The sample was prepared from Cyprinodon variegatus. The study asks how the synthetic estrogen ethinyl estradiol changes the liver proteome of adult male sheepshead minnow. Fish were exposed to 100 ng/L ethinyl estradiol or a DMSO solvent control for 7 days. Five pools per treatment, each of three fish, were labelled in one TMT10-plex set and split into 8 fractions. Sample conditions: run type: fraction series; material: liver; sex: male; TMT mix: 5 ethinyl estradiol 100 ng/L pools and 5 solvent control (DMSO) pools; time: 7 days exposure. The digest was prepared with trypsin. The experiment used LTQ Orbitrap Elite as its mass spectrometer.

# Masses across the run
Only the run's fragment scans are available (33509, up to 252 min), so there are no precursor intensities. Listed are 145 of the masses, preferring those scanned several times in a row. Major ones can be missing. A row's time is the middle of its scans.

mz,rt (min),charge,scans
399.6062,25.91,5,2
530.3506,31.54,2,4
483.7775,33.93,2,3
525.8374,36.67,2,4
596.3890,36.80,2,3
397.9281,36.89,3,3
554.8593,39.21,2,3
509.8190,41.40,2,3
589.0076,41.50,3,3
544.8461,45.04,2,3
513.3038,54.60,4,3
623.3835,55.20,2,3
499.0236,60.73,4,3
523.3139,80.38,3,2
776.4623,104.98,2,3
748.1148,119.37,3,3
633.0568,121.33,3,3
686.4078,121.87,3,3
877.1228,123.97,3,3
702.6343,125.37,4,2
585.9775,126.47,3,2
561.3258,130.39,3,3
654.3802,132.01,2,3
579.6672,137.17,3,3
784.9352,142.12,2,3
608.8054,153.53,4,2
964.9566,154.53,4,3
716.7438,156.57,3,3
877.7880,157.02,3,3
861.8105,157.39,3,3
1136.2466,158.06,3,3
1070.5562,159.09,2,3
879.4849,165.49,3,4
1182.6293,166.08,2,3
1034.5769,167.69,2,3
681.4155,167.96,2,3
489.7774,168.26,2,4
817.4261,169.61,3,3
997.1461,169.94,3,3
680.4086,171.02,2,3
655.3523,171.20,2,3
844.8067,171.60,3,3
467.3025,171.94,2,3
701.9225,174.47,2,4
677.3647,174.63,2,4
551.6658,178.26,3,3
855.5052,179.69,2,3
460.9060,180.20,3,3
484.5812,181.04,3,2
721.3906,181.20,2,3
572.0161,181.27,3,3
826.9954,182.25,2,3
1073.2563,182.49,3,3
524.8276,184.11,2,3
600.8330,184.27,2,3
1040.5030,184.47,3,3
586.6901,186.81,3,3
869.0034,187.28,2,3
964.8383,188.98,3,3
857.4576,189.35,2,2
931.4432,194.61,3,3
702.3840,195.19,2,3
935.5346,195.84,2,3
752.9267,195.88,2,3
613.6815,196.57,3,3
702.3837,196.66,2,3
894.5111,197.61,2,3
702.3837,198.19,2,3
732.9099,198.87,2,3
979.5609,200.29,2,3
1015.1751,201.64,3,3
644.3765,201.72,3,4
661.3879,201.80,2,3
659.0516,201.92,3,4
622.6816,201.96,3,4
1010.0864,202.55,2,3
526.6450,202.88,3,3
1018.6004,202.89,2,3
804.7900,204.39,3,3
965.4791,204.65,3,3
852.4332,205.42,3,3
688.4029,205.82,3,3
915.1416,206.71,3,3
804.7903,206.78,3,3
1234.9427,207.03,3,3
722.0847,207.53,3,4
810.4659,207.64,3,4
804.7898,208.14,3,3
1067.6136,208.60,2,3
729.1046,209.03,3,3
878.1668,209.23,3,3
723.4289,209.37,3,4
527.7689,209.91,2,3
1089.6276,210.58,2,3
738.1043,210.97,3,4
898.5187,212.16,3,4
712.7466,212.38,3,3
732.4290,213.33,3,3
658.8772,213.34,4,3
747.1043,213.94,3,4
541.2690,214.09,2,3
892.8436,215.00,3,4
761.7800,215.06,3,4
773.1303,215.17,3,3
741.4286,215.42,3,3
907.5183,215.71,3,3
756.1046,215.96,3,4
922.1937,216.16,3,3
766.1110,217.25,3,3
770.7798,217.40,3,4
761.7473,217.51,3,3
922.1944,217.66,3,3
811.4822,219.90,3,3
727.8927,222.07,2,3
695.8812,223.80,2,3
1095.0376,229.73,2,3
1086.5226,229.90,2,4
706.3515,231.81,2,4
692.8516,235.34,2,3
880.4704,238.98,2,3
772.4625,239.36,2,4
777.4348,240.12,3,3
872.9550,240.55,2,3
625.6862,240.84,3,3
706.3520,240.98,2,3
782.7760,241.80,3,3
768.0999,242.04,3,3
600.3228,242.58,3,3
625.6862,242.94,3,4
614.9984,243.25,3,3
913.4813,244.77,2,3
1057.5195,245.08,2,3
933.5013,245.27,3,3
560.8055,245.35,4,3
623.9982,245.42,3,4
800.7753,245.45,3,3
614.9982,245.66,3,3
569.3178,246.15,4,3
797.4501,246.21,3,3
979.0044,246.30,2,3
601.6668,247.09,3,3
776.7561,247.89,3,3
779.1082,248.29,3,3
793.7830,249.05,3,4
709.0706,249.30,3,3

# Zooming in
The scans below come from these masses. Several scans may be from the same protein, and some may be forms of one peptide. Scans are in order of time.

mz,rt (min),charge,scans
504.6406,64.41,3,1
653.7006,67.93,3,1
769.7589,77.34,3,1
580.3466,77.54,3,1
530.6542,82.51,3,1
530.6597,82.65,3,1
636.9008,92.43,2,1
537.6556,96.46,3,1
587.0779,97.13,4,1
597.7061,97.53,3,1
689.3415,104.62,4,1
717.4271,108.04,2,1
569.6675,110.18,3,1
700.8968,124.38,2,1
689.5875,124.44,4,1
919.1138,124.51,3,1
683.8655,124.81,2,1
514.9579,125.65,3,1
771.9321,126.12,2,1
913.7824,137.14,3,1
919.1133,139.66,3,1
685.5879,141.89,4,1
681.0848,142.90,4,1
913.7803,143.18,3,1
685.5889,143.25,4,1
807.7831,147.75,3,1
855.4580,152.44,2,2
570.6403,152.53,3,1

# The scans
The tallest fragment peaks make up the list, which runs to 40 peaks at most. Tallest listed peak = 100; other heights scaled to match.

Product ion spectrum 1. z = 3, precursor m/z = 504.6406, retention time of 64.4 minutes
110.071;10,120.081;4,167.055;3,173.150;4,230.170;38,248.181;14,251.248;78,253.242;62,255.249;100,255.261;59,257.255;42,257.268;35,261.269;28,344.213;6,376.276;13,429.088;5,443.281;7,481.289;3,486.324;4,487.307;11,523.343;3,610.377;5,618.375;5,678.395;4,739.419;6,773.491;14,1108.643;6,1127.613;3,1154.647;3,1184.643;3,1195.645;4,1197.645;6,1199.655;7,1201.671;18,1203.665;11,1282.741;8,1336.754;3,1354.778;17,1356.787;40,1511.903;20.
Potential peptides:
#1 [+229.1629]-AK[+229.1629]DESFK[+229.1629] [probable, 90%]
From: HIG1 hypoxia inducible domain family, member 2A (A0A3Q2FW22)
Ions assigned:
mz,ion
120.081,immonium F
230.170,tag ion
376.276,y1+
523.343,y2+
610.377,y3+
739.419,y4+
773.491,b3+
1511.903,parent+

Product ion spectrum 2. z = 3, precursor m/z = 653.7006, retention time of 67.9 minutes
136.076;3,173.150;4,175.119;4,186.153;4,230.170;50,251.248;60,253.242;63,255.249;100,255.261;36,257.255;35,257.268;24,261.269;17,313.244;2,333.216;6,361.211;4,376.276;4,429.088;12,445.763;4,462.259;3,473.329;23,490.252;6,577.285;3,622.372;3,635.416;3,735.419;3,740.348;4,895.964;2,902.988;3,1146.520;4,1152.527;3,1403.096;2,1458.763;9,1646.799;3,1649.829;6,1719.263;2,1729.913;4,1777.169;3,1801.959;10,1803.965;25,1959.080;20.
Potential peptides:
#1 [+229.1629]-MESYGTSSGK[+229.1629]PK[+229.1629] [probable, 90%]
From: Peptidyl-prolyl cis-trans isomerase (A0A3Q2CMC8)
Ions assigned:
mz,ion
136.076,immonium Y
230.170,tag ion
333.216,a1+
361.211,b1+
376.276,y1+
462.259,a2+
473.329,y2+
490.252,b2+
577.285,b3+
735.419,y10++
740.348,b4+
1959.080,parent+

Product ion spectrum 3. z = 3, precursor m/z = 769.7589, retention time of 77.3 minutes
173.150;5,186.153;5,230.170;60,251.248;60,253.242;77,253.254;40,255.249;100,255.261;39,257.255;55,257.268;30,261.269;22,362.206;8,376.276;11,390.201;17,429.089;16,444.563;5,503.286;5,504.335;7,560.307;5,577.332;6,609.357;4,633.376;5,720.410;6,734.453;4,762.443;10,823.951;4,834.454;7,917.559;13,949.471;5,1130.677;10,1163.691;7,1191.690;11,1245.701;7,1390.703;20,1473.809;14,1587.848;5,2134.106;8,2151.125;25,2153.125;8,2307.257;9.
Potential peptides:
#1 [+229.1629]-C[+57.0215]IGK[+229.1629]PGSSLDNSEQK[+229.1629] [confident, 99%]
From: Mitochondrial import inner membrane translocase subunit (A0A3Q2DGN6)
Ions assigned:
mz,ion
230.170,tag ion
362.206,a1+
376.276,y1+
390.201,b1+
503.286,b2+
504.335,y2+
560.307,b3+
633.376,y3+
720.410,y4+
834.454,y5+
917.559,b4+
949.471,y6+
1245.701,b8+
1390.703,y11+
1473.809,b10+
1587.848,b11+
2307.257,parent+

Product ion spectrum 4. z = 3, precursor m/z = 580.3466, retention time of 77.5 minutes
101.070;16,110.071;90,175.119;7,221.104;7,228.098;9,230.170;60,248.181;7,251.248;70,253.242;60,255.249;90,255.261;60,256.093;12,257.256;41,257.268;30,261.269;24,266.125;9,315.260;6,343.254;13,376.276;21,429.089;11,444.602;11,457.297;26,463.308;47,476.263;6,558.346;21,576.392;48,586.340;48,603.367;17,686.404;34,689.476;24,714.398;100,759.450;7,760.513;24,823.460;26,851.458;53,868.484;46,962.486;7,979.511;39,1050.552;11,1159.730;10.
Potential peptides:
#1 [+229.1629]-LNEQHQAILSK[+229.1629] [confident, 99%]
From: Small ArfGAP 1 (A0A3Q2GNL3)
Ions assigned:
mz,ion
101.070,immonium Q
110.071,immonium H
230.170,tag ion
266.125,int(QH)
315.260,a1+
343.254,b1+
376.276,y1+
457.297,b2+
463.308,y2+
558.346,a3+
576.392,y3+
586.340,b3+
686.404,a4+
689.476,y4+
714.398,b4+
760.513,y5+
823.460,a5+
851.458,b5+
962.486,b6-NH3+
979.511,b6+
1050.552,b7+

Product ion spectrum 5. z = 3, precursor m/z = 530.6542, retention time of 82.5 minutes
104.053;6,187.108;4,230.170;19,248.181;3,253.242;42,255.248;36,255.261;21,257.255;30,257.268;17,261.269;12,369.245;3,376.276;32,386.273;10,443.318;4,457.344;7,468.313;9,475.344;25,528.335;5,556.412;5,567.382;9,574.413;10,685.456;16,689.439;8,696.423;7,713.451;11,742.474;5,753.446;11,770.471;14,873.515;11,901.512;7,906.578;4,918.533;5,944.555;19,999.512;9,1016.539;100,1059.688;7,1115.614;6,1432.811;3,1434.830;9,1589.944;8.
Potential peptides:
#1 [+229.1629]-RVVEGMDVVK[+229.1629] [confident, 99%]
From: Peptidyl-prolyl cis-trans isomerase (A0A3Q2CMC8)
Ions assigned:
mz,ion
104.053,immonium M
230.170,tag ion
376.276,y1+
386.273,b1+
457.344,a2+
468.313,b2-NH3+
475.344,y2+
556.412,a3+
567.382,b3-NH3+
574.413,y3+
685.456,a4+
689.439,y4+
696.423,b4-NH3+
713.451,b4+
742.474,a5+
753.446,b5-NH3+
770.471,b5+
873.515,a6+
901.512,b6+
999.512,b7-NH3+
1016.539,b7+
1115.614,b8+
1589.944,parent+

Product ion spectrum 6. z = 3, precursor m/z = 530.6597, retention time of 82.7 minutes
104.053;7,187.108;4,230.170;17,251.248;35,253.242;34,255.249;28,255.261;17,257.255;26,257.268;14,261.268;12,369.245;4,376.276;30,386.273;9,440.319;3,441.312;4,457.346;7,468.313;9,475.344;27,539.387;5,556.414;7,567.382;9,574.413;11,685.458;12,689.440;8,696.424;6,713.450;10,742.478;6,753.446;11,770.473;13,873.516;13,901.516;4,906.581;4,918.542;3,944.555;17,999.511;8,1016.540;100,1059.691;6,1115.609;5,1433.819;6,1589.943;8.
Same precursor as scan 5 and at about the same time. The peaks in common include that scan's b5+, b6+, b7+, b8+, y1+, y2+, y3+ and y4+.
Potential peptides:
#1 [+229.1629]-RVVEGMDVVK[+229.1629] [probable, 90%]
From: Peptidyl-prolyl cis-trans isomerase (A0A3Q2CMC8)
Ions assigned:
mz,ion
104.053,immonium M
230.170,tag ion
376.276,y1+
386.273,b1+
457.346,a2+
468.313,b2-NH3+
475.344,y2+
556.414,a3+
567.382,b3-NH3+
574.413,y3+
685.458,a4+
689.440,y4+
696.424,b4-NH3+
713.450,b4+
742.478,a5+
753.446,b5-NH3+
770.473,b5+
873.516,a6+
901.516,b6+
999.511,b7-NH3+
1016.540,b7+
1115.609,b8+
1589.943,parent+

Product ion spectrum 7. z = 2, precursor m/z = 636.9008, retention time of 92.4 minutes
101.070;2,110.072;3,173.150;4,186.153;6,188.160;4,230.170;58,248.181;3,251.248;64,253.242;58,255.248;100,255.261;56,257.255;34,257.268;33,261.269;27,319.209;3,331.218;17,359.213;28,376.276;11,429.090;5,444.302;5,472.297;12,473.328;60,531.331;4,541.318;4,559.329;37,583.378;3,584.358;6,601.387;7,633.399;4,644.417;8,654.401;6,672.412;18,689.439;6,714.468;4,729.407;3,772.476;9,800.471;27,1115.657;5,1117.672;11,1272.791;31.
Potential peptides:
#1 [+229.1629]-ELSLQPK[+229.1629] [confident, 99%]
From: Glycine--tRNA ligase (A0A3Q2CK21)
Ions assigned:
mz,ion
101.070,immonium Q
230.170,tag ion
331.218,a1+
359.213,b1+
376.276,y1+
444.302,a2+
472.297,b2+
473.328,y2+
531.331,a3+
541.318,b3-H2O+
559.329,b3+
583.378,y3-H2O+
584.358,y3-NH3+
601.387,y3+
644.417,a4+
654.401,b4-H2O+
672.412,b4+
714.468,y4+
772.476,a5+
800.471,b5+
1272.791,parent+

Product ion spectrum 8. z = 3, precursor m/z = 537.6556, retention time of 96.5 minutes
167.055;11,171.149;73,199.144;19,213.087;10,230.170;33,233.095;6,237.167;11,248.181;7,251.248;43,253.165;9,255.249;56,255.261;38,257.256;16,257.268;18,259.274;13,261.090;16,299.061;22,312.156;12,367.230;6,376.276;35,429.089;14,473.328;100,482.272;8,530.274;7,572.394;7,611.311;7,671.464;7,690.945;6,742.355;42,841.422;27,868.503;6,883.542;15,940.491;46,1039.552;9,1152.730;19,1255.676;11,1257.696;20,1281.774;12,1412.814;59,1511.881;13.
Potential peptides:
#1 VVMELRPDVVPK[+229.1629] [confident, 99%]
From: Peptidyl-prolyl cis-trans isomerase (A0A3Q2CMC8)
Ions assigned:
mz,ion
171.149,a2+
199.144,b2+
213.087,int(PD)
230.170,tag ion
233.095,int(ME-CO)
237.167,y2++
261.090,int(ME)
312.156,int(PDV)
376.276,y1+
473.328,y2+
482.272,int(LRPD)
530.274,int(MELR)
572.394,y3+
671.464,y4+
883.542,y6+
940.491,b8+
1039.552,b9+
1152.730,y8+
1281.774,y9+
1412.814,y10+
1511.881,y11+

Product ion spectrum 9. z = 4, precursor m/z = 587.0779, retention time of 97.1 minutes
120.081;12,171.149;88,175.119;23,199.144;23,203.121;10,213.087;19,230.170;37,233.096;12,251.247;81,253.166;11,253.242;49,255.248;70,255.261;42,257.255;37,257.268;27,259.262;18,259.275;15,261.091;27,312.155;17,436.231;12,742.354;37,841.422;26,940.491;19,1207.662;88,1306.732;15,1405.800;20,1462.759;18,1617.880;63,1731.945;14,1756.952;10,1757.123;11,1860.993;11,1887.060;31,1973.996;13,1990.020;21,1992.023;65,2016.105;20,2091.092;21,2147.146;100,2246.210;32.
Compared with scan 8, the neutral mass is about 734.34 Da heavier. Shared peaks include that scan's b2+ and b8+. Moved by the same mass: scan 8's y2+ to 1207.662 (y8+ here), y3+ to 1306.732 (y9+ here), y4+ to 1405.800 (y10+ here), y6+ to 1617.880 (y12+ here), y8+ to 1887.060 (y14+ here).
Potential peptides:
#1 VVMELRPDVVPK[+229.1629]TSENFR [confident, 99%]
From: Peptidyl-prolyl cis-trans isomerase (A0A3Q2CMC8)
Ions assigned:
mz,ion
120.081,immonium F
171.149,a2+
175.119,y1+
199.144,b2+
213.087,int(PD)
230.170,tag ion
233.096,int(ME-CO)
261.091,int(ME)
312.155,int(PDV)
436.231,y3+
940.491,b8+
1207.662,y8+
1306.732,y9+
1405.800,y10+
1617.880,y12+
1756.952,y13-NH3+
1887.060,y14+
2016.105,y15+
2147.146,y16+
2246.210,y17+

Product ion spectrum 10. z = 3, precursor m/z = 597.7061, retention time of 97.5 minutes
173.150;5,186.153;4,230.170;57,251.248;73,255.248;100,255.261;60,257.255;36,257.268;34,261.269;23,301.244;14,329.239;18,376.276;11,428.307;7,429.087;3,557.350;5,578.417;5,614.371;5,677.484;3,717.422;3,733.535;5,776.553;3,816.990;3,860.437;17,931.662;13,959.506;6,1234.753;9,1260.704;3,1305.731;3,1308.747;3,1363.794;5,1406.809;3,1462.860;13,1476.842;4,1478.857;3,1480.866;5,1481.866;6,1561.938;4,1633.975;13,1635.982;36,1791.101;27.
Potential peptides:
#1 [+229.1629]-VVEGMDVVK[+229.1629]K[+229.1629] [confident, 99%]
From: Peptidyl-prolyl cis-trans isomerase (A0A3Q2CMC8)
Ions assigned:
mz,ion
230.170,tag ion
301.244,a1+
329.239,b1+
376.276,y1+
428.307,b2+
557.350,b3+
614.371,b4+
733.535,y2+
860.437,b6+
931.662,y4+
959.506,b7+
1234.753,y7+
1363.794,y8+
1462.860,y9+
1791.101,parent+

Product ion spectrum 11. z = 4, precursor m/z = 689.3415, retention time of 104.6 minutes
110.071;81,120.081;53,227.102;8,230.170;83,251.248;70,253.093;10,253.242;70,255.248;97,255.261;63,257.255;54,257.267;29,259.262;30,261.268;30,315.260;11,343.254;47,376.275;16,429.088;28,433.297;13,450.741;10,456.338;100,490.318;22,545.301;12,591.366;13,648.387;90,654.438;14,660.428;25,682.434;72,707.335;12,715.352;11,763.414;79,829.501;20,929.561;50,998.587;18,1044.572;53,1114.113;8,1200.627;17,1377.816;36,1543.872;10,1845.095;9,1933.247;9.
Potential peptides:
#1 [+229.1629]-IIPEFM[+15.9949]C[+57.0215]QGGDFTNHNGTGGK[+229.1629] [probable, 90%]
From: Peptidyl-prolyl cis-trans isomerase (A0A3Q2CMC8)
Ions assigned:
mz,ion
110.071,immonium H
120.081,immonium F
230.170,tag ion
315.260,a1+
343.254,b1+
376.275,y1+
433.297,y2+
456.338,b2+
490.318,y3+
591.366,y4+
648.387,y5+
654.438,a4+
682.434,b4+
829.501,b5+
1200.627,b8-CH4SO+

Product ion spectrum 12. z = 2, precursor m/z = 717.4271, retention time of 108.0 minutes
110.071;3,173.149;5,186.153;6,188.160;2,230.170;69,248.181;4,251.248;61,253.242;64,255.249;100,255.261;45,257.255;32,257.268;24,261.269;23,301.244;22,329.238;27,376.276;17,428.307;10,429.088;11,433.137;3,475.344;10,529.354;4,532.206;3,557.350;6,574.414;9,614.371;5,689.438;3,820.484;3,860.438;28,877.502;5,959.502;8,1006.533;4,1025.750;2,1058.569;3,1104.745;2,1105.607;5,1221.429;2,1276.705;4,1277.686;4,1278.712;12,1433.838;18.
Compared with scan 5, this peptide measures about 156.10 Da lighter. Shared peaks include scan 5's y1+, y2+, y3+ and y4+. Moved by the same mass: that scan's b4+ to 557.350 (b3+ here), b5+ to 614.371 (b4+ here), b7+ to 860.438 (b6+ here), b8+ to 959.502 (b7+ here).
Potential peptides:
#1 [+229.1629]-VVEGMDVVK[+229.1629] [confident, 99%]
From: Peptidyl-prolyl cis-trans isomerase (A0A3Q2CMC8)
Ions assigned:
mz,ion
230.170,tag ion
301.244,a1+
329.238,b1+
376.276,y1+
428.307,b2+
433.137,int(EGMD)
475.344,y2+
529.354,a3+
557.350,b3+
574.414,y3+
614.371,b4+
689.438,y4+
820.484,y5+
860.438,b6+
877.502,y6+
959.502,b7+
1058.569,b8+
1105.607,y8+
1433.838,parent+

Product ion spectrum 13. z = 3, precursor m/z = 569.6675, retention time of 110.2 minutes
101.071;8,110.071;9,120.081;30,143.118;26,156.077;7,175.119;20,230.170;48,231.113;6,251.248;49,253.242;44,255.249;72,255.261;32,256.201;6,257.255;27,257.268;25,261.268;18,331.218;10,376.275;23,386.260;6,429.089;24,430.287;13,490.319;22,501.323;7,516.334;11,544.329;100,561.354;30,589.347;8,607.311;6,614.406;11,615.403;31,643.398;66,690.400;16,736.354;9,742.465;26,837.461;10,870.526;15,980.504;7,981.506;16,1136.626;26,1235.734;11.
Potential peptides:
#1 [+229.1629]-TVNVVQFEANK[+229.1629] [confident, 99%]
From: Glycine--tRNA ligase (A0A3Q2CK21)
Ions assigned:
mz,ion
101.071,immonium Q
120.081,immonium F
230.170,tag ion
331.218,b1+
376.275,y1+
430.287,b2+
490.319,y2+
516.334,a3+
544.329,b3+
561.354,y3+
615.403,a4+
643.398,b4+
690.400,y4+
742.465,b5+
837.461,y5+
870.526,b6+

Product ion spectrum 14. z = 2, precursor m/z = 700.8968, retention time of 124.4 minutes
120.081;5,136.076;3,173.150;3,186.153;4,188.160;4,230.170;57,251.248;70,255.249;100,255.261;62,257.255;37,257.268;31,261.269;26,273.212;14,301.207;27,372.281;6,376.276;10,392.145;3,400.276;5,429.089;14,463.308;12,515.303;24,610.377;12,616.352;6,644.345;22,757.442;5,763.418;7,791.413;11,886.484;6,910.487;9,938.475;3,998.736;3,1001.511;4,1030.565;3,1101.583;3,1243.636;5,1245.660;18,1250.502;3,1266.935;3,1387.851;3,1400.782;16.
Potential peptides:
#1 [+229.1629]-AVDEFFSK[+229.1629] [confident, 99%]
From: Ribosome quality control complex subunit NEMF (A0A3Q2DQ95)
Ions assigned:
mz,ion
120.081,immonium F
230.170,tag ion
273.212,a1+
301.207,b1+
372.281,a2+
376.276,y1+
392.145,int(DEF)
400.276,b2+
463.308,y2+
515.303,b3+
610.377,y3+
616.352,a4+
644.345,b4+
757.442,y4+
763.418,a5+
791.413,b5+
886.484,y5+
910.487,a6+
938.475,b6+
1001.511,y6+
1400.782,parent+

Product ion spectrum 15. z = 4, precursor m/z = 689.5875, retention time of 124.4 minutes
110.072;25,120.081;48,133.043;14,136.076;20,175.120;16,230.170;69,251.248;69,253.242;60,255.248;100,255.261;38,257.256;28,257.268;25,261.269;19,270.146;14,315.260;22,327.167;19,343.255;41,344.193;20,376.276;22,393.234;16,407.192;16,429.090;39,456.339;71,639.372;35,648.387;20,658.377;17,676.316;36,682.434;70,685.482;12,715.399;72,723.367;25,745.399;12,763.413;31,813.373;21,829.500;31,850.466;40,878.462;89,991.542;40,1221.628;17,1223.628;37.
Relative to scan 11, this peptide measures about 0.98 Da heavier. The peaks in common include that scan's b1+, b2+, b4+, b5+, y1+ and y5+.
Potential peptides:
#1 [+229.1629]-IIPEFM[+15.9949]C[+57.0215]QGGDFTNHN[+0.9840]GTGGK[+229.1629] [likely, 70%]
#2 anything else [unlikely, 30%]
From: Peptidyl-prolyl cis-trans isomerase (A0A3Q2CMC8), if the peptide is right
Ions assigned:
mz,ion
110.072,immonium H
120.081,immonium F
133.043,immonium C(cam)
230.170,tag ion
315.260,a1+
343.255,b1+
376.276,y1+
456.339,b2+
648.387,y5+
682.434,b4+
745.399,y6-H2O+
763.413,y6+
829.500,b5+

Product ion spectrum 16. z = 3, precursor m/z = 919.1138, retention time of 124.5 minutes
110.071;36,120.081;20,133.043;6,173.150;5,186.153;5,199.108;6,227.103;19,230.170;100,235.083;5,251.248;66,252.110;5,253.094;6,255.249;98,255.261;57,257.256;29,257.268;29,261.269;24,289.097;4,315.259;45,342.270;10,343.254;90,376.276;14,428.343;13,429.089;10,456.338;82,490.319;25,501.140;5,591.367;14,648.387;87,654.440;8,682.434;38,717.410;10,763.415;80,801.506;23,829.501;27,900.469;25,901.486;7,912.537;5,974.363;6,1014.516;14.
Against scan 11, the neutral mass is about 0.98 Da heavier. The peaks in common include scan 11's b1+, b2+, b4+, b5+, y1+, y3+, y4+ and y5+.
Potential peptides:
#1 [+229.1629]-IIPEFM[+15.9949]C[+57.0215]QGGDFTNHN[+0.9840]GTGGK[+229.1629] [confident, 99%]
From: Peptidyl-prolyl cis-trans isomerase (A0A3Q2CMC8)
Ions assigned:
mz,ion
110.071,immonium H
120.081,immonium F
133.043,immonium C(cam)
199.108,int(PE-CO)
227.103,int(PE)
230.170,tag ion
252.110,int(NH)
253.094,int(HN[+0.9840])
289.097,int(C[+57.0215]Q)
315.259,a1+
343.254,b1+
376.276,y1+
428.343,a2+
456.338,b2+
490.319,y3+
591.367,y4+
648.387,y5+
654.440,a4+
682.434,b4+
763.415,y6+
801.506,a5+
829.501,b5+
900.469,y7+
912.537,b6-CH4SO+
1014.516,y8+

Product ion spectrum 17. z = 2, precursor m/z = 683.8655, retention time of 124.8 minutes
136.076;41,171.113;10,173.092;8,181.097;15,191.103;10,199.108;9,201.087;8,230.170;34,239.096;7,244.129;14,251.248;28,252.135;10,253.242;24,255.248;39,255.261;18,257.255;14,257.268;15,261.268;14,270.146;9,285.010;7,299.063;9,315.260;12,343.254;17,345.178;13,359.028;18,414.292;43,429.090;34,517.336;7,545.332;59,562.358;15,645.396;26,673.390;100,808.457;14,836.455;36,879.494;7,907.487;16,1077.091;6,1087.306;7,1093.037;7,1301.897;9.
Potential peptides:
#1 [+229.1629]-LAMQYAPTATA [confident, 99%]
From: Coatomer subunit epsilon (A0A3Q2G5P0)
Ions assigned:
mz,ion
136.076,immonium Y
171.113,int(PT-CO)
173.092,y2-H2O+
181.097,int(PT-H2O)
191.103,y2+
199.108,int(PT)
230.170,tag ion
244.129,y3-H2O+
252.135,int(APT-H2O)
270.146,int(APT)
315.260,a1+
343.254,b1+
345.178,y4-H2O+
414.292,b2+
517.336,a3+
545.332,b3+
645.396,a4+
673.390,b4+
808.457,a5+
836.455,b5+
879.494,a6+
907.487,b6+

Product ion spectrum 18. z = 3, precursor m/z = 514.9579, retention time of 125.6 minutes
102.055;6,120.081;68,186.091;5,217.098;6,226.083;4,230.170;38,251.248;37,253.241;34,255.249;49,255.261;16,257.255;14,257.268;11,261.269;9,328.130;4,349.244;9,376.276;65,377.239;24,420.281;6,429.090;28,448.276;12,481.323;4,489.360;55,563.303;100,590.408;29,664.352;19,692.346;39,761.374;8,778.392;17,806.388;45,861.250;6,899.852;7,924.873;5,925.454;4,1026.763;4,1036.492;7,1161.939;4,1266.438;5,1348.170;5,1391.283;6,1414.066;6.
Potential peptides:
#1 [+229.1629]-FADENFTLK[+229.1629] [confident, 99%]
From: Peptidyl-prolyl cis-trans isomerase (A0A3Q2CMC8)
Ions assigned:
mz,ion
102.055,immonium E
120.081,immonium F
230.170,tag ion
349.244,a1+
376.276,y1+
377.239,b1+
420.281,a2+
448.276,b2+
489.360,y2+
563.303,b3+
590.408,y3+
664.352,a4+
692.346,b4+
778.392,a5+
806.388,b5+
1036.492,b7-H2O+

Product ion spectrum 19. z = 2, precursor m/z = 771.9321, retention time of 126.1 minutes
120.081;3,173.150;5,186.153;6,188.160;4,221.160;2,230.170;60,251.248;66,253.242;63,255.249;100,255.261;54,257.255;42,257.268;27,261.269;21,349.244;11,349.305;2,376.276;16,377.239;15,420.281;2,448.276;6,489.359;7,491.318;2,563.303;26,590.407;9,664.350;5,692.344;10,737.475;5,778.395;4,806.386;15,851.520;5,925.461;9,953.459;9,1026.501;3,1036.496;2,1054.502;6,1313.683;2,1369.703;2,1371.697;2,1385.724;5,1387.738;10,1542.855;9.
The same neutral mass as scan 18, in a different charge state and at about the same time. Recurring here: that scan's b1+, b2+, b3+, b4+, b5+, y1+, y2+ and y3+.
Potential peptides:
#1 [+229.1629]-FADENFTLK[+229.1629] [confident, 99%]
From: Peptidyl-prolyl cis-trans isomerase (A0A3Q2CMC8)
Ions assigned:
mz,ion
120.081,immonium F
230.170,tag ion
349.244,a1+
376.276,y1+
377.239,b1+
420.281,a2+
448.276,b2+
489.359,y2+
563.303,b3+
590.407,y3+
664.350,a4+
692.344,b4+
737.475,y4+
778.395,a5+
806.386,b5+
851.520,y5+
925.461,a6+
953.459,b6+
1036.496,b7-H2O+
1054.502,b7+
1542.855,parent+

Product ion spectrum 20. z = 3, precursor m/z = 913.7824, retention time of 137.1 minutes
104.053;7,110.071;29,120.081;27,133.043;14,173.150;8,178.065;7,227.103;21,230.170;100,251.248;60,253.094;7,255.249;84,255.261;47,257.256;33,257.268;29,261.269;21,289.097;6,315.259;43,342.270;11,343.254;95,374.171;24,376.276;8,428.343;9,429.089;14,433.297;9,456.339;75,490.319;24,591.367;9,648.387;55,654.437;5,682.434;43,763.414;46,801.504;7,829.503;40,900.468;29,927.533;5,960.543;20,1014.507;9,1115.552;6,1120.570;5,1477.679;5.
Against scan 16, the neutral mass is about 15.99 Da lighter. Shared peaks include scan 16's b5+, y1+, y3+, y4+, y5+, y6+, y7+ and y8+.
Potential peptides:
#1 [+229.1629]-IIPEFMC[+57.0215]QGGDFTNHN[+0.9840]GTGGK[+229.1629] [confident, 99%]
From: Peptidyl-prolyl cis-trans isomerase (A0A3Q2CMC8)
Ions assigned:
mz,ion
104.053,immonium M
110.071,immonium H
120.081,immonium F
133.043,immonium C(cam)
227.103,int(PE)
230.170,tag ion
253.094,int(HN[+0.9840])
289.097,int(C[+57.0215]Q)
315.259,a1+
343.254,b1+
374.171,int(PEF)
376.276,y1+
428.343,a2+
433.297,y2+
456.339,b2+
490.319,y3+
591.367,y4+
648.387,y5+
654.437,a4+
682.434,b4+
763.414,y6+
801.504,a5+
829.503,b5+
900.468,y7+
960.543,b6+
1014.507,y8+
1120.570,b7+

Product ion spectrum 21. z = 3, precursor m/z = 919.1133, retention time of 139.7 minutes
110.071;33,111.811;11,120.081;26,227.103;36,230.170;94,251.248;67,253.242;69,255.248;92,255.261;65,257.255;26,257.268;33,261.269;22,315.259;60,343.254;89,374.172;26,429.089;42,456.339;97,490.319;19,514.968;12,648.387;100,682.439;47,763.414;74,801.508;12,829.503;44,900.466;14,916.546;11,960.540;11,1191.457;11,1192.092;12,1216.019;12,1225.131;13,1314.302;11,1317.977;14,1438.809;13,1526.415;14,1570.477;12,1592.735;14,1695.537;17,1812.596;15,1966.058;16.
The same precursor as scan 16, but 15 min later. Shared peaks include that scan's b1+, b2+, b4+, b5+, y3+, y5+, y6+ and y7+.
Potential peptides:
#1 [+229.1629]-IIPEFM[+15.9949]C[+57.0215]QGGDFTNHN[+0.9840]GTGGK[+229.1629] [likely, 70%]
#2 anything else [unlikely, 30%]
From: Peptidyl-prolyl cis-trans isomerase (A0A3Q2CMC8), if the peptide is right
Ions assigned:
mz,ion
110.071,immonium H
120.081,immonium F
227.103,int(PE)
230.170,tag ion
315.259,a1+
343.254,b1+
374.172,int(PEF)
456.339,b2+
490.319,y3+
648.387,y5+
682.439,b4+
763.414,y6+
801.508,a5+
829.503,b5+
900.466,y7+

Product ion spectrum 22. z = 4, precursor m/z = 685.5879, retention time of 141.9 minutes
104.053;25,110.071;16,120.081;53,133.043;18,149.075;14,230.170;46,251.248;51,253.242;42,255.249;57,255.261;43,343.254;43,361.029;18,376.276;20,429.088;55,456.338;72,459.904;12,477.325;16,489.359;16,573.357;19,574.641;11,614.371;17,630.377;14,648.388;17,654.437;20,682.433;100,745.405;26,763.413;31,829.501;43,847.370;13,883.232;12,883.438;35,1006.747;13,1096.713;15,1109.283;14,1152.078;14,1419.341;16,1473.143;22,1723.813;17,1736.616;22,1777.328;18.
The same neutral mass as scan 20, at another charge, but 5 min later. Recurring here: scan 20's b1+, b2+, b4+, b5+, y1+, y5+ and y6+.
Potential peptides:
#1 [+229.1629]-IIPEFMC[+57.0215]QGGDFTNHN[+0.9840]GTGGK[+229.1629] [probable, 85%]
#2 anything else [unlikely, 15%]
From: Peptidyl-prolyl cis-trans isomerase (A0A3Q2CMC8)
Ions assigned:
mz,ion
104.053,immonium M
110.071,immonium H
120.081,immonium F
133.043,immonium C(cam)
230.170,tag ion
343.254,b1+
376.276,y1+
456.338,b2+
573.357,y4-H2O+
630.377,y5-H2O+
648.388,y5+
654.437,a4+
682.433,b4+
745.405,y6-H2O+
763.413,y6+
829.501,b5+
883.438,y7-NH3+

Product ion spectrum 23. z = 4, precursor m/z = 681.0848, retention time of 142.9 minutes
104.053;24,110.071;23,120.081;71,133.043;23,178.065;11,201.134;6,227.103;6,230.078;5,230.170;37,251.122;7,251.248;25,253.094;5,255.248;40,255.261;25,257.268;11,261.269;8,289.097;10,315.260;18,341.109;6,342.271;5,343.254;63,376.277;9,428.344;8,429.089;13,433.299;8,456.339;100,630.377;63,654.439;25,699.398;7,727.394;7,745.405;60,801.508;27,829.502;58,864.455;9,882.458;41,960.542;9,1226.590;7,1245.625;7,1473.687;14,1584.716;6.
Potential peptides:
#1 [+229.1629]-IIPEFMC[+57.0215]QGGDFTNHN[-17.0265]GTGGK[+229.1629] [possible, 40%]
#2 anything else [possible, 60%]
From: Peptidyl-prolyl cis-trans isomerase (A0A3Q2CMC8), if the peptide is right
Ions assigned:
mz,ion
104.053,immonium M
110.071,immonium H
120.081,immonium F
133.043,immonium C(cam)
227.103,int(PE)
230.078,int(GGD)
230.170,tag ion
289.097,int(C[+57.0215]Q)
315.260,a1+
343.254,b1+
376.277,y1+
428.344,a2+
433.299,y2+
456.339,b2+
630.377,y5-H2O+
727.394,y6-H2O+
745.405,y6+
801.508,a5+
829.502,b5+
864.455,y7-H2O+
882.458,y7+
960.542,b6+
1473.687,y13+
1584.716,y14-NH3+

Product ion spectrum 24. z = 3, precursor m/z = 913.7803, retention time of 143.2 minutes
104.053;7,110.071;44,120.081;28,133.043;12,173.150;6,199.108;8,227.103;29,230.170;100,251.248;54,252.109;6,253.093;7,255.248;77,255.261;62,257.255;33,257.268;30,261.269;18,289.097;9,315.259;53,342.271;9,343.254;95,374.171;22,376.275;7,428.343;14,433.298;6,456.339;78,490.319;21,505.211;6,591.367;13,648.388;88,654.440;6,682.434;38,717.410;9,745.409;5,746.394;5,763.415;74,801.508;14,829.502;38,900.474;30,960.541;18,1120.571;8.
The same neutral mass as scan 22, at another charge. Shared peaks include scan 22's b1+, b2+, b4+, b5+, y1+, y5+ and y6+.
Potential peptides:
#1 [+229.1629]-IIPEFMC[+57.0215]QGGDFTNHN[+0.9840]GTGGK[+229.1629] [confident, 99%]
From: Peptidyl-prolyl cis-trans isomerase (A0A3Q2CMC8)
Ions assigned:
mz,ion
104.053,immonium M
110.071,immonium H
120.081,immonium F
133.043,immonium C(cam)
199.108,int(PE-CO)
227.103,int(PE)
230.170,tag ion
252.109,int(NH)
253.093,int(HN[+0.9840])
289.097,int(C[+57.0215]Q)
315.259,a1+
343.254,b1+
374.171,int(PEF)
376.275,y1+
428.343,a2+
433.298,y2+
456.339,b2+
490.319,y3+
505.211,int(PEFM)
591.367,y4+
648.388,y5+
654.440,a4+
682.434,b4+
745.409,y6-H2O+
746.394,y6-NH3+
763.415,y6+
801.508,a5+
829.502,b5+
900.474,y7+
960.541,b6+
1120.571,b7+

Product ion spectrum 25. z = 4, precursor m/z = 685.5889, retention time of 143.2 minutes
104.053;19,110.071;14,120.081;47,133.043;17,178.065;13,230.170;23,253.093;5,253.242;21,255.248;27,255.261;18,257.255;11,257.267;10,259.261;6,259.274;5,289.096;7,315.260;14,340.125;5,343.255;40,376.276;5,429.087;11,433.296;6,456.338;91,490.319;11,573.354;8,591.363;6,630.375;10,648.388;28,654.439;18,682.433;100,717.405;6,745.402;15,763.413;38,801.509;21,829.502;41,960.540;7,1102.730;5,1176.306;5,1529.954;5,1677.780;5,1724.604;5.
Same neutral mass as scan 20, in a different charge state, but 6 min later. Shared peaks include that scan's b5+, b6+, y1+, y2+, y3+, y4+, y5+ and y6+.
Potential peptides:
#1 [+229.1629]-IIPEFMC[+57.0215]QGGDFTNHN[+0.9840]GTGGK[+229.1629] [confident, 98%]
From: Peptidyl-prolyl cis-trans isomerase (A0A3Q2CMC8)
Ions assigned:
mz,ion
104.053,immonium M
110.071,immonium H
120.081,immonium F
133.043,immonium C(cam)
230.170,tag ion
253.093,int(HN[+0.9840])
289.096,int(C[+57.0215]Q)
315.260,a1+
343.255,b1+
376.276,y1+
433.296,y2+
456.338,b2+
490.319,y3+
573.354,y4-H2O+
591.363,y4+
630.375,y5-H2O+
648.388,y5+
654.439,a4+
682.433,b4+
745.402,y6-H2O+
763.413,y6+
801.509,a5+
829.502,b5+
960.540,b6+

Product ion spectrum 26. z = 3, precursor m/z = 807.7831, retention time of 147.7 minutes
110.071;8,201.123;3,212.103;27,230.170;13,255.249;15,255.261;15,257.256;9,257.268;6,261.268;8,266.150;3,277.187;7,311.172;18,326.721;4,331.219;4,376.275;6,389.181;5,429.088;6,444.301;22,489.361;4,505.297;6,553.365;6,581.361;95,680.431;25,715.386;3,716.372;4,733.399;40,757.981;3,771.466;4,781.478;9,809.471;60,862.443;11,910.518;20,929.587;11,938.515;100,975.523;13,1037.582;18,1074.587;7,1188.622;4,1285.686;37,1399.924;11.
Potential peptides:
#1 [+229.1629]-TLHVEEVVPNVIEPSFGIGR [confident, 99%]
From: Glycine--tRNA ligase (A0A3Q2CK21)
Ions assigned:
mz,ion
110.071,immonium H
212.103,int(PN)
230.170,tag ion
311.172,int(VPN)
331.219,b1+
389.181,int(PSFG)
444.301,b2+
553.365,a3+
581.361,b3+
680.431,b4+
715.386,y7-H2O+
716.372,y7-NH3+
733.399,y7+
781.478,a5+
809.471,b5+
862.443,y8+
910.518,a6+
938.515,b6+
975.523,y9+
1037.582,b7+
1074.587,y10+
1188.622,y11+
1285.686,y12+

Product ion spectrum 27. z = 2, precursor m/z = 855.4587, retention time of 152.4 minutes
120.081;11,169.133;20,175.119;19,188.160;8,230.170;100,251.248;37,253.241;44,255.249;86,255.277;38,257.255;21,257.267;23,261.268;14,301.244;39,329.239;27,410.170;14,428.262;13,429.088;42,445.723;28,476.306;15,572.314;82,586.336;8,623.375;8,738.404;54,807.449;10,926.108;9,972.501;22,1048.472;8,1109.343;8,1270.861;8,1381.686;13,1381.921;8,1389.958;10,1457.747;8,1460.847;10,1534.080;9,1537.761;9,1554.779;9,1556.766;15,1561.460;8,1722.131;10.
Potential peptides:
#1 [+229.1629]-VFFDITADGSPVGR [confident, 99%]
From: Peptidyl-prolyl cis-trans isomerase (A0A3Q2CMC8)
Ions assigned:
mz,ion
120.081,immonium F
175.119,y1+
230.170,tag ion
301.244,a1+
329.239,b1+
410.170,int(FFD)
428.262,y4+
476.306,b2+
572.314,y6+
623.375,b3+
738.404,b4+
972.501,y10+
1381.686,y13+

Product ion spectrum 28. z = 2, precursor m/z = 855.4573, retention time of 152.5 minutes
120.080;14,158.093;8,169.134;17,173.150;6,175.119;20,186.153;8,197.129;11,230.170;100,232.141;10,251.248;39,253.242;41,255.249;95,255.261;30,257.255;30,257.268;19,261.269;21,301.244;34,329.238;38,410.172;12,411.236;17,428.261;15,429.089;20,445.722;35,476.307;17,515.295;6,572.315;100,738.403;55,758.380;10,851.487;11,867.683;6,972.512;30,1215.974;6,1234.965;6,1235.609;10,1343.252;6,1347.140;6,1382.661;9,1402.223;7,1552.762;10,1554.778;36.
Same precursor as scan 27 and at about the same time. The peaks in common include that scan's b1+, b2+, b4+, y1+, y4+, y6+ and y10+.
Potential peptides:
#1 [+229.1629]-VFFDITADGSPVGR [confident, 99%]
From: Peptidyl-prolyl cis-trans isomerase (A0A3Q2CMC8)
Ions assigned:
mz,ion
120.080,immonium F
158.093,y1-NH3+
175.119,y1+
230.170,tag ion
232.141,y2+
301.244,a1+
329.238,b1+
410.172,int(FFD)
411.236,y4-NH3+
428.261,y4+
476.307,b2+
515.295,y5+
572.315,y6+
738.403,b4+
758.380,y8+
851.487,b5+
972.512,y10+

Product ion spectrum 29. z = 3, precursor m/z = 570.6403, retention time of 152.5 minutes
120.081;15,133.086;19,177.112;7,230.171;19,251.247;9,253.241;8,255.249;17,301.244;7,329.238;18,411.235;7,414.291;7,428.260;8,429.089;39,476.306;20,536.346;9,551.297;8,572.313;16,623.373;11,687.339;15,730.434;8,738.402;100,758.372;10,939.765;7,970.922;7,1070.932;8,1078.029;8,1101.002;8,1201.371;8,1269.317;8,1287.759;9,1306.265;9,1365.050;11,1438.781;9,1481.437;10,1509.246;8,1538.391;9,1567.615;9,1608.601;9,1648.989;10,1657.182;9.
The same neutral mass as scan 28, at another charge and at about the same time. The peaks in common include scan 28's b1+, b2+, b4+, y4+, y6+ and y8+.
Potential peptides:
#1 [+229.1629]-VFFDITADGSPVGR [confident, 99%]
From: Peptidyl-prolyl cis-trans isomerase (A0A3Q2CMC8)
Ions assigned:
mz,ion
120.081,immonium F
230.171,tag ion
301.244,a1+
329.238,b1+
411.235,y4-NH3+
428.260,y4+
476.306,b2+
572.313,y6+
623.373,b3+
687.339,y7+
738.402,b4+
758.372,y8+

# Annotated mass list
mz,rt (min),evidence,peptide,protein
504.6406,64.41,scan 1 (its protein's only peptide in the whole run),[+229.1629]-AK[+229.1629]DESFK[+229.1629],"HIG1 hypoxia inducible domain family, member 2A (A0A3Q2FW22) (rests on one peptide)"
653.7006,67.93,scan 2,[+229.1629]-MESYGTSSGK[+229.1629]PK[+229.1629],Peptidyl-prolyl cis-trans isomerase (A0A3Q2CMC8)
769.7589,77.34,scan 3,[+229.1629]-C[+57.0215]IGK[+229.1629]PGSSLDNSEQK[+229.1629],Mitochondrial import inner membrane translocase subunit (A0A3Q2DGN6)
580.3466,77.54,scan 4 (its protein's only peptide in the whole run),[+229.1629]-LNEQHQAILSK[+229.1629],Small ArfGAP 1 (A0A3Q2GNL3) (rests on one peptide)
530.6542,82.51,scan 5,[+229.1629]-RVVEGMDVVK[+229.1629],Peptidyl-prolyl cis-trans isomerase (A0A3Q2CMC8)
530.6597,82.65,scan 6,[+229.1629]-RVVEGMDVVK[+229.1629],Peptidyl-prolyl cis-trans isomerase (A0A3Q2CMC8)
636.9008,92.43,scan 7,[+229.1629]-ELSLQPK[+229.1629],Glycine--tRNA ligase (A0A3Q2CK21)
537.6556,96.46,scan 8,VVMELRPDVVPK[+229.1629],Peptidyl-prolyl cis-trans isomerase (A0A3Q2CMC8)
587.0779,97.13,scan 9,VVMELRPDVVPK[+229.1629]TSENFR,Peptidyl-prolyl cis-trans isomerase (A0A3Q2CMC8)
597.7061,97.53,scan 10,[+229.1629]-VVEGMDVVK[+229.1629]K[+229.1629],Peptidyl-prolyl cis-trans isomerase (A0A3Q2CMC8)
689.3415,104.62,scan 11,[+229.1629]-IIPEFM[+15.9949]C[+57.0215]QGGDFTNHNGTGGK[+229.1629],Peptidyl-prolyl cis-trans isomerase (A0A3Q2CMC8)
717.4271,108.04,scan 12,[+229.1629]-VVEGMDVVK[+229.1629],Peptidyl-prolyl cis-trans isomerase (A0A3Q2CMC8)
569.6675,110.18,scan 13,[+229.1629]-TVNVVQFEANK[+229.1629],Glycine--tRNA ligase (A0A3Q2CK21)
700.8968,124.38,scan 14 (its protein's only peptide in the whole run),[+229.1629]-AVDEFFSK[+229.1629],Ribosome quality control complex subunit NEMF (A0A3Q2DQ95) (rests on one peptide)
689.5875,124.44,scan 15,[+229.1629]-IIPEFM[+15.9949]C[+57.0215]QGGDFTNHN[+0.9840]GTGGK[+229.1629] (uncertain),"Peptidyl-prolyl cis-trans isomerase (A0A3Q2CMC8), if the peptide is right"
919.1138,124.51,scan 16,[+229.1629]-IIPEFM[+15.9949]C[+57.0215]QGGDFTNHN[+0.9840]GTGGK[+229.1629],Peptidyl-prolyl cis-trans isomerase (A0A3Q2CMC8)
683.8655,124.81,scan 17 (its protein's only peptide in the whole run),[+229.1629]-LAMQYAPTATA,Coatomer subunit epsilon (A0A3Q2G5P0) (rests on one peptide)
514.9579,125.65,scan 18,[+229.1629]-FADENFTLK[+229.1629],Peptidyl-prolyl cis-trans isomerase (A0A3Q2CMC8)
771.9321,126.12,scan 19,[+229.1629]-FADENFTLK[+229.1629],Peptidyl-prolyl cis-trans isomerase (A0A3Q2CMC8)
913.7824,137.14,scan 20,[+229.1629]-IIPEFMC[+57.0215]QGGDFTNHN[+0.9840]GTGGK[+229.1629],Peptidyl-prolyl cis-trans isomerase (A0A3Q2CMC8)
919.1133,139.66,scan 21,[+229.1629]-IIPEFM[+15.9949]C[+57.0215]QGGDFTNHN[+0.9840]GTGGK[+229.1629] (uncertain),"Peptidyl-prolyl cis-trans isomerase (A0A3Q2CMC8), if the peptide is right"
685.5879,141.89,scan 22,[+229.1629]-IIPEFMC[+57.0215]QGGDFTNHN[+0.9840]GTGGK[+229.1629],Peptidyl-prolyl cis-trans isomerase (A0A3Q2CMC8)
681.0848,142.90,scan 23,[+229.1629]-IIPEFMC[+57.0215]QGGDFTNHN[-17.0265]GTGGK[+229.1629] (only a guess),"Peptidyl-prolyl cis-trans isomerase (A0A3Q2CMC8), if the peptide is right"
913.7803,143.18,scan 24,[+229.1629]-IIPEFMC[+57.0215]QGGDFTNHN[+0.9840]GTGGK[+229.1629],Peptidyl-prolyl cis-trans isomerase (A0A3Q2CMC8)
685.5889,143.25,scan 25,[+229.1629]-IIPEFMC[+57.0215]QGGDFTNHN[+0.9840]GTGGK[+229.1629],Peptidyl-prolyl cis-trans isomerase (A0A3Q2CMC8)
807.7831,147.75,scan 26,[+229.1629]-TLHVEEVVPNVIEPSFGIGR,Glycine--tRNA ligase (A0A3Q2CK21)
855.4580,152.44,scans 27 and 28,[+229.1629]-VFFDITADGSPVGR,Peptidyl-prolyl cis-trans isomerase (A0A3Q2CMC8)
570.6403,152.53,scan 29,[+229.1629]-VFFDITADGSPVGR,Peptidyl-prolyl cis-trans isomerase (A0A3Q2CMC8)

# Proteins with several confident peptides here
- Scans 2, 5, 6, 8, 9, 10, 11, 12, 16, 18, 19, 20, 22, 24, 25, 27, 28 and 29: 9 peptides of Peptidyl-prolyl cis-trans isomerase (A0A3Q2CMC8). These scans cover residues 6-37, 56-76, 83-91 and 131-153 of its 164 residues. Scans 15, 21 and 23 may belong here too.
- Scans 7, 13 and 26: 3 peptides of Glycine--tRNA ligase (A0A3Q2CK21). These scans cover residues 121-127, 503-513 and 576-595 of its 751 residues.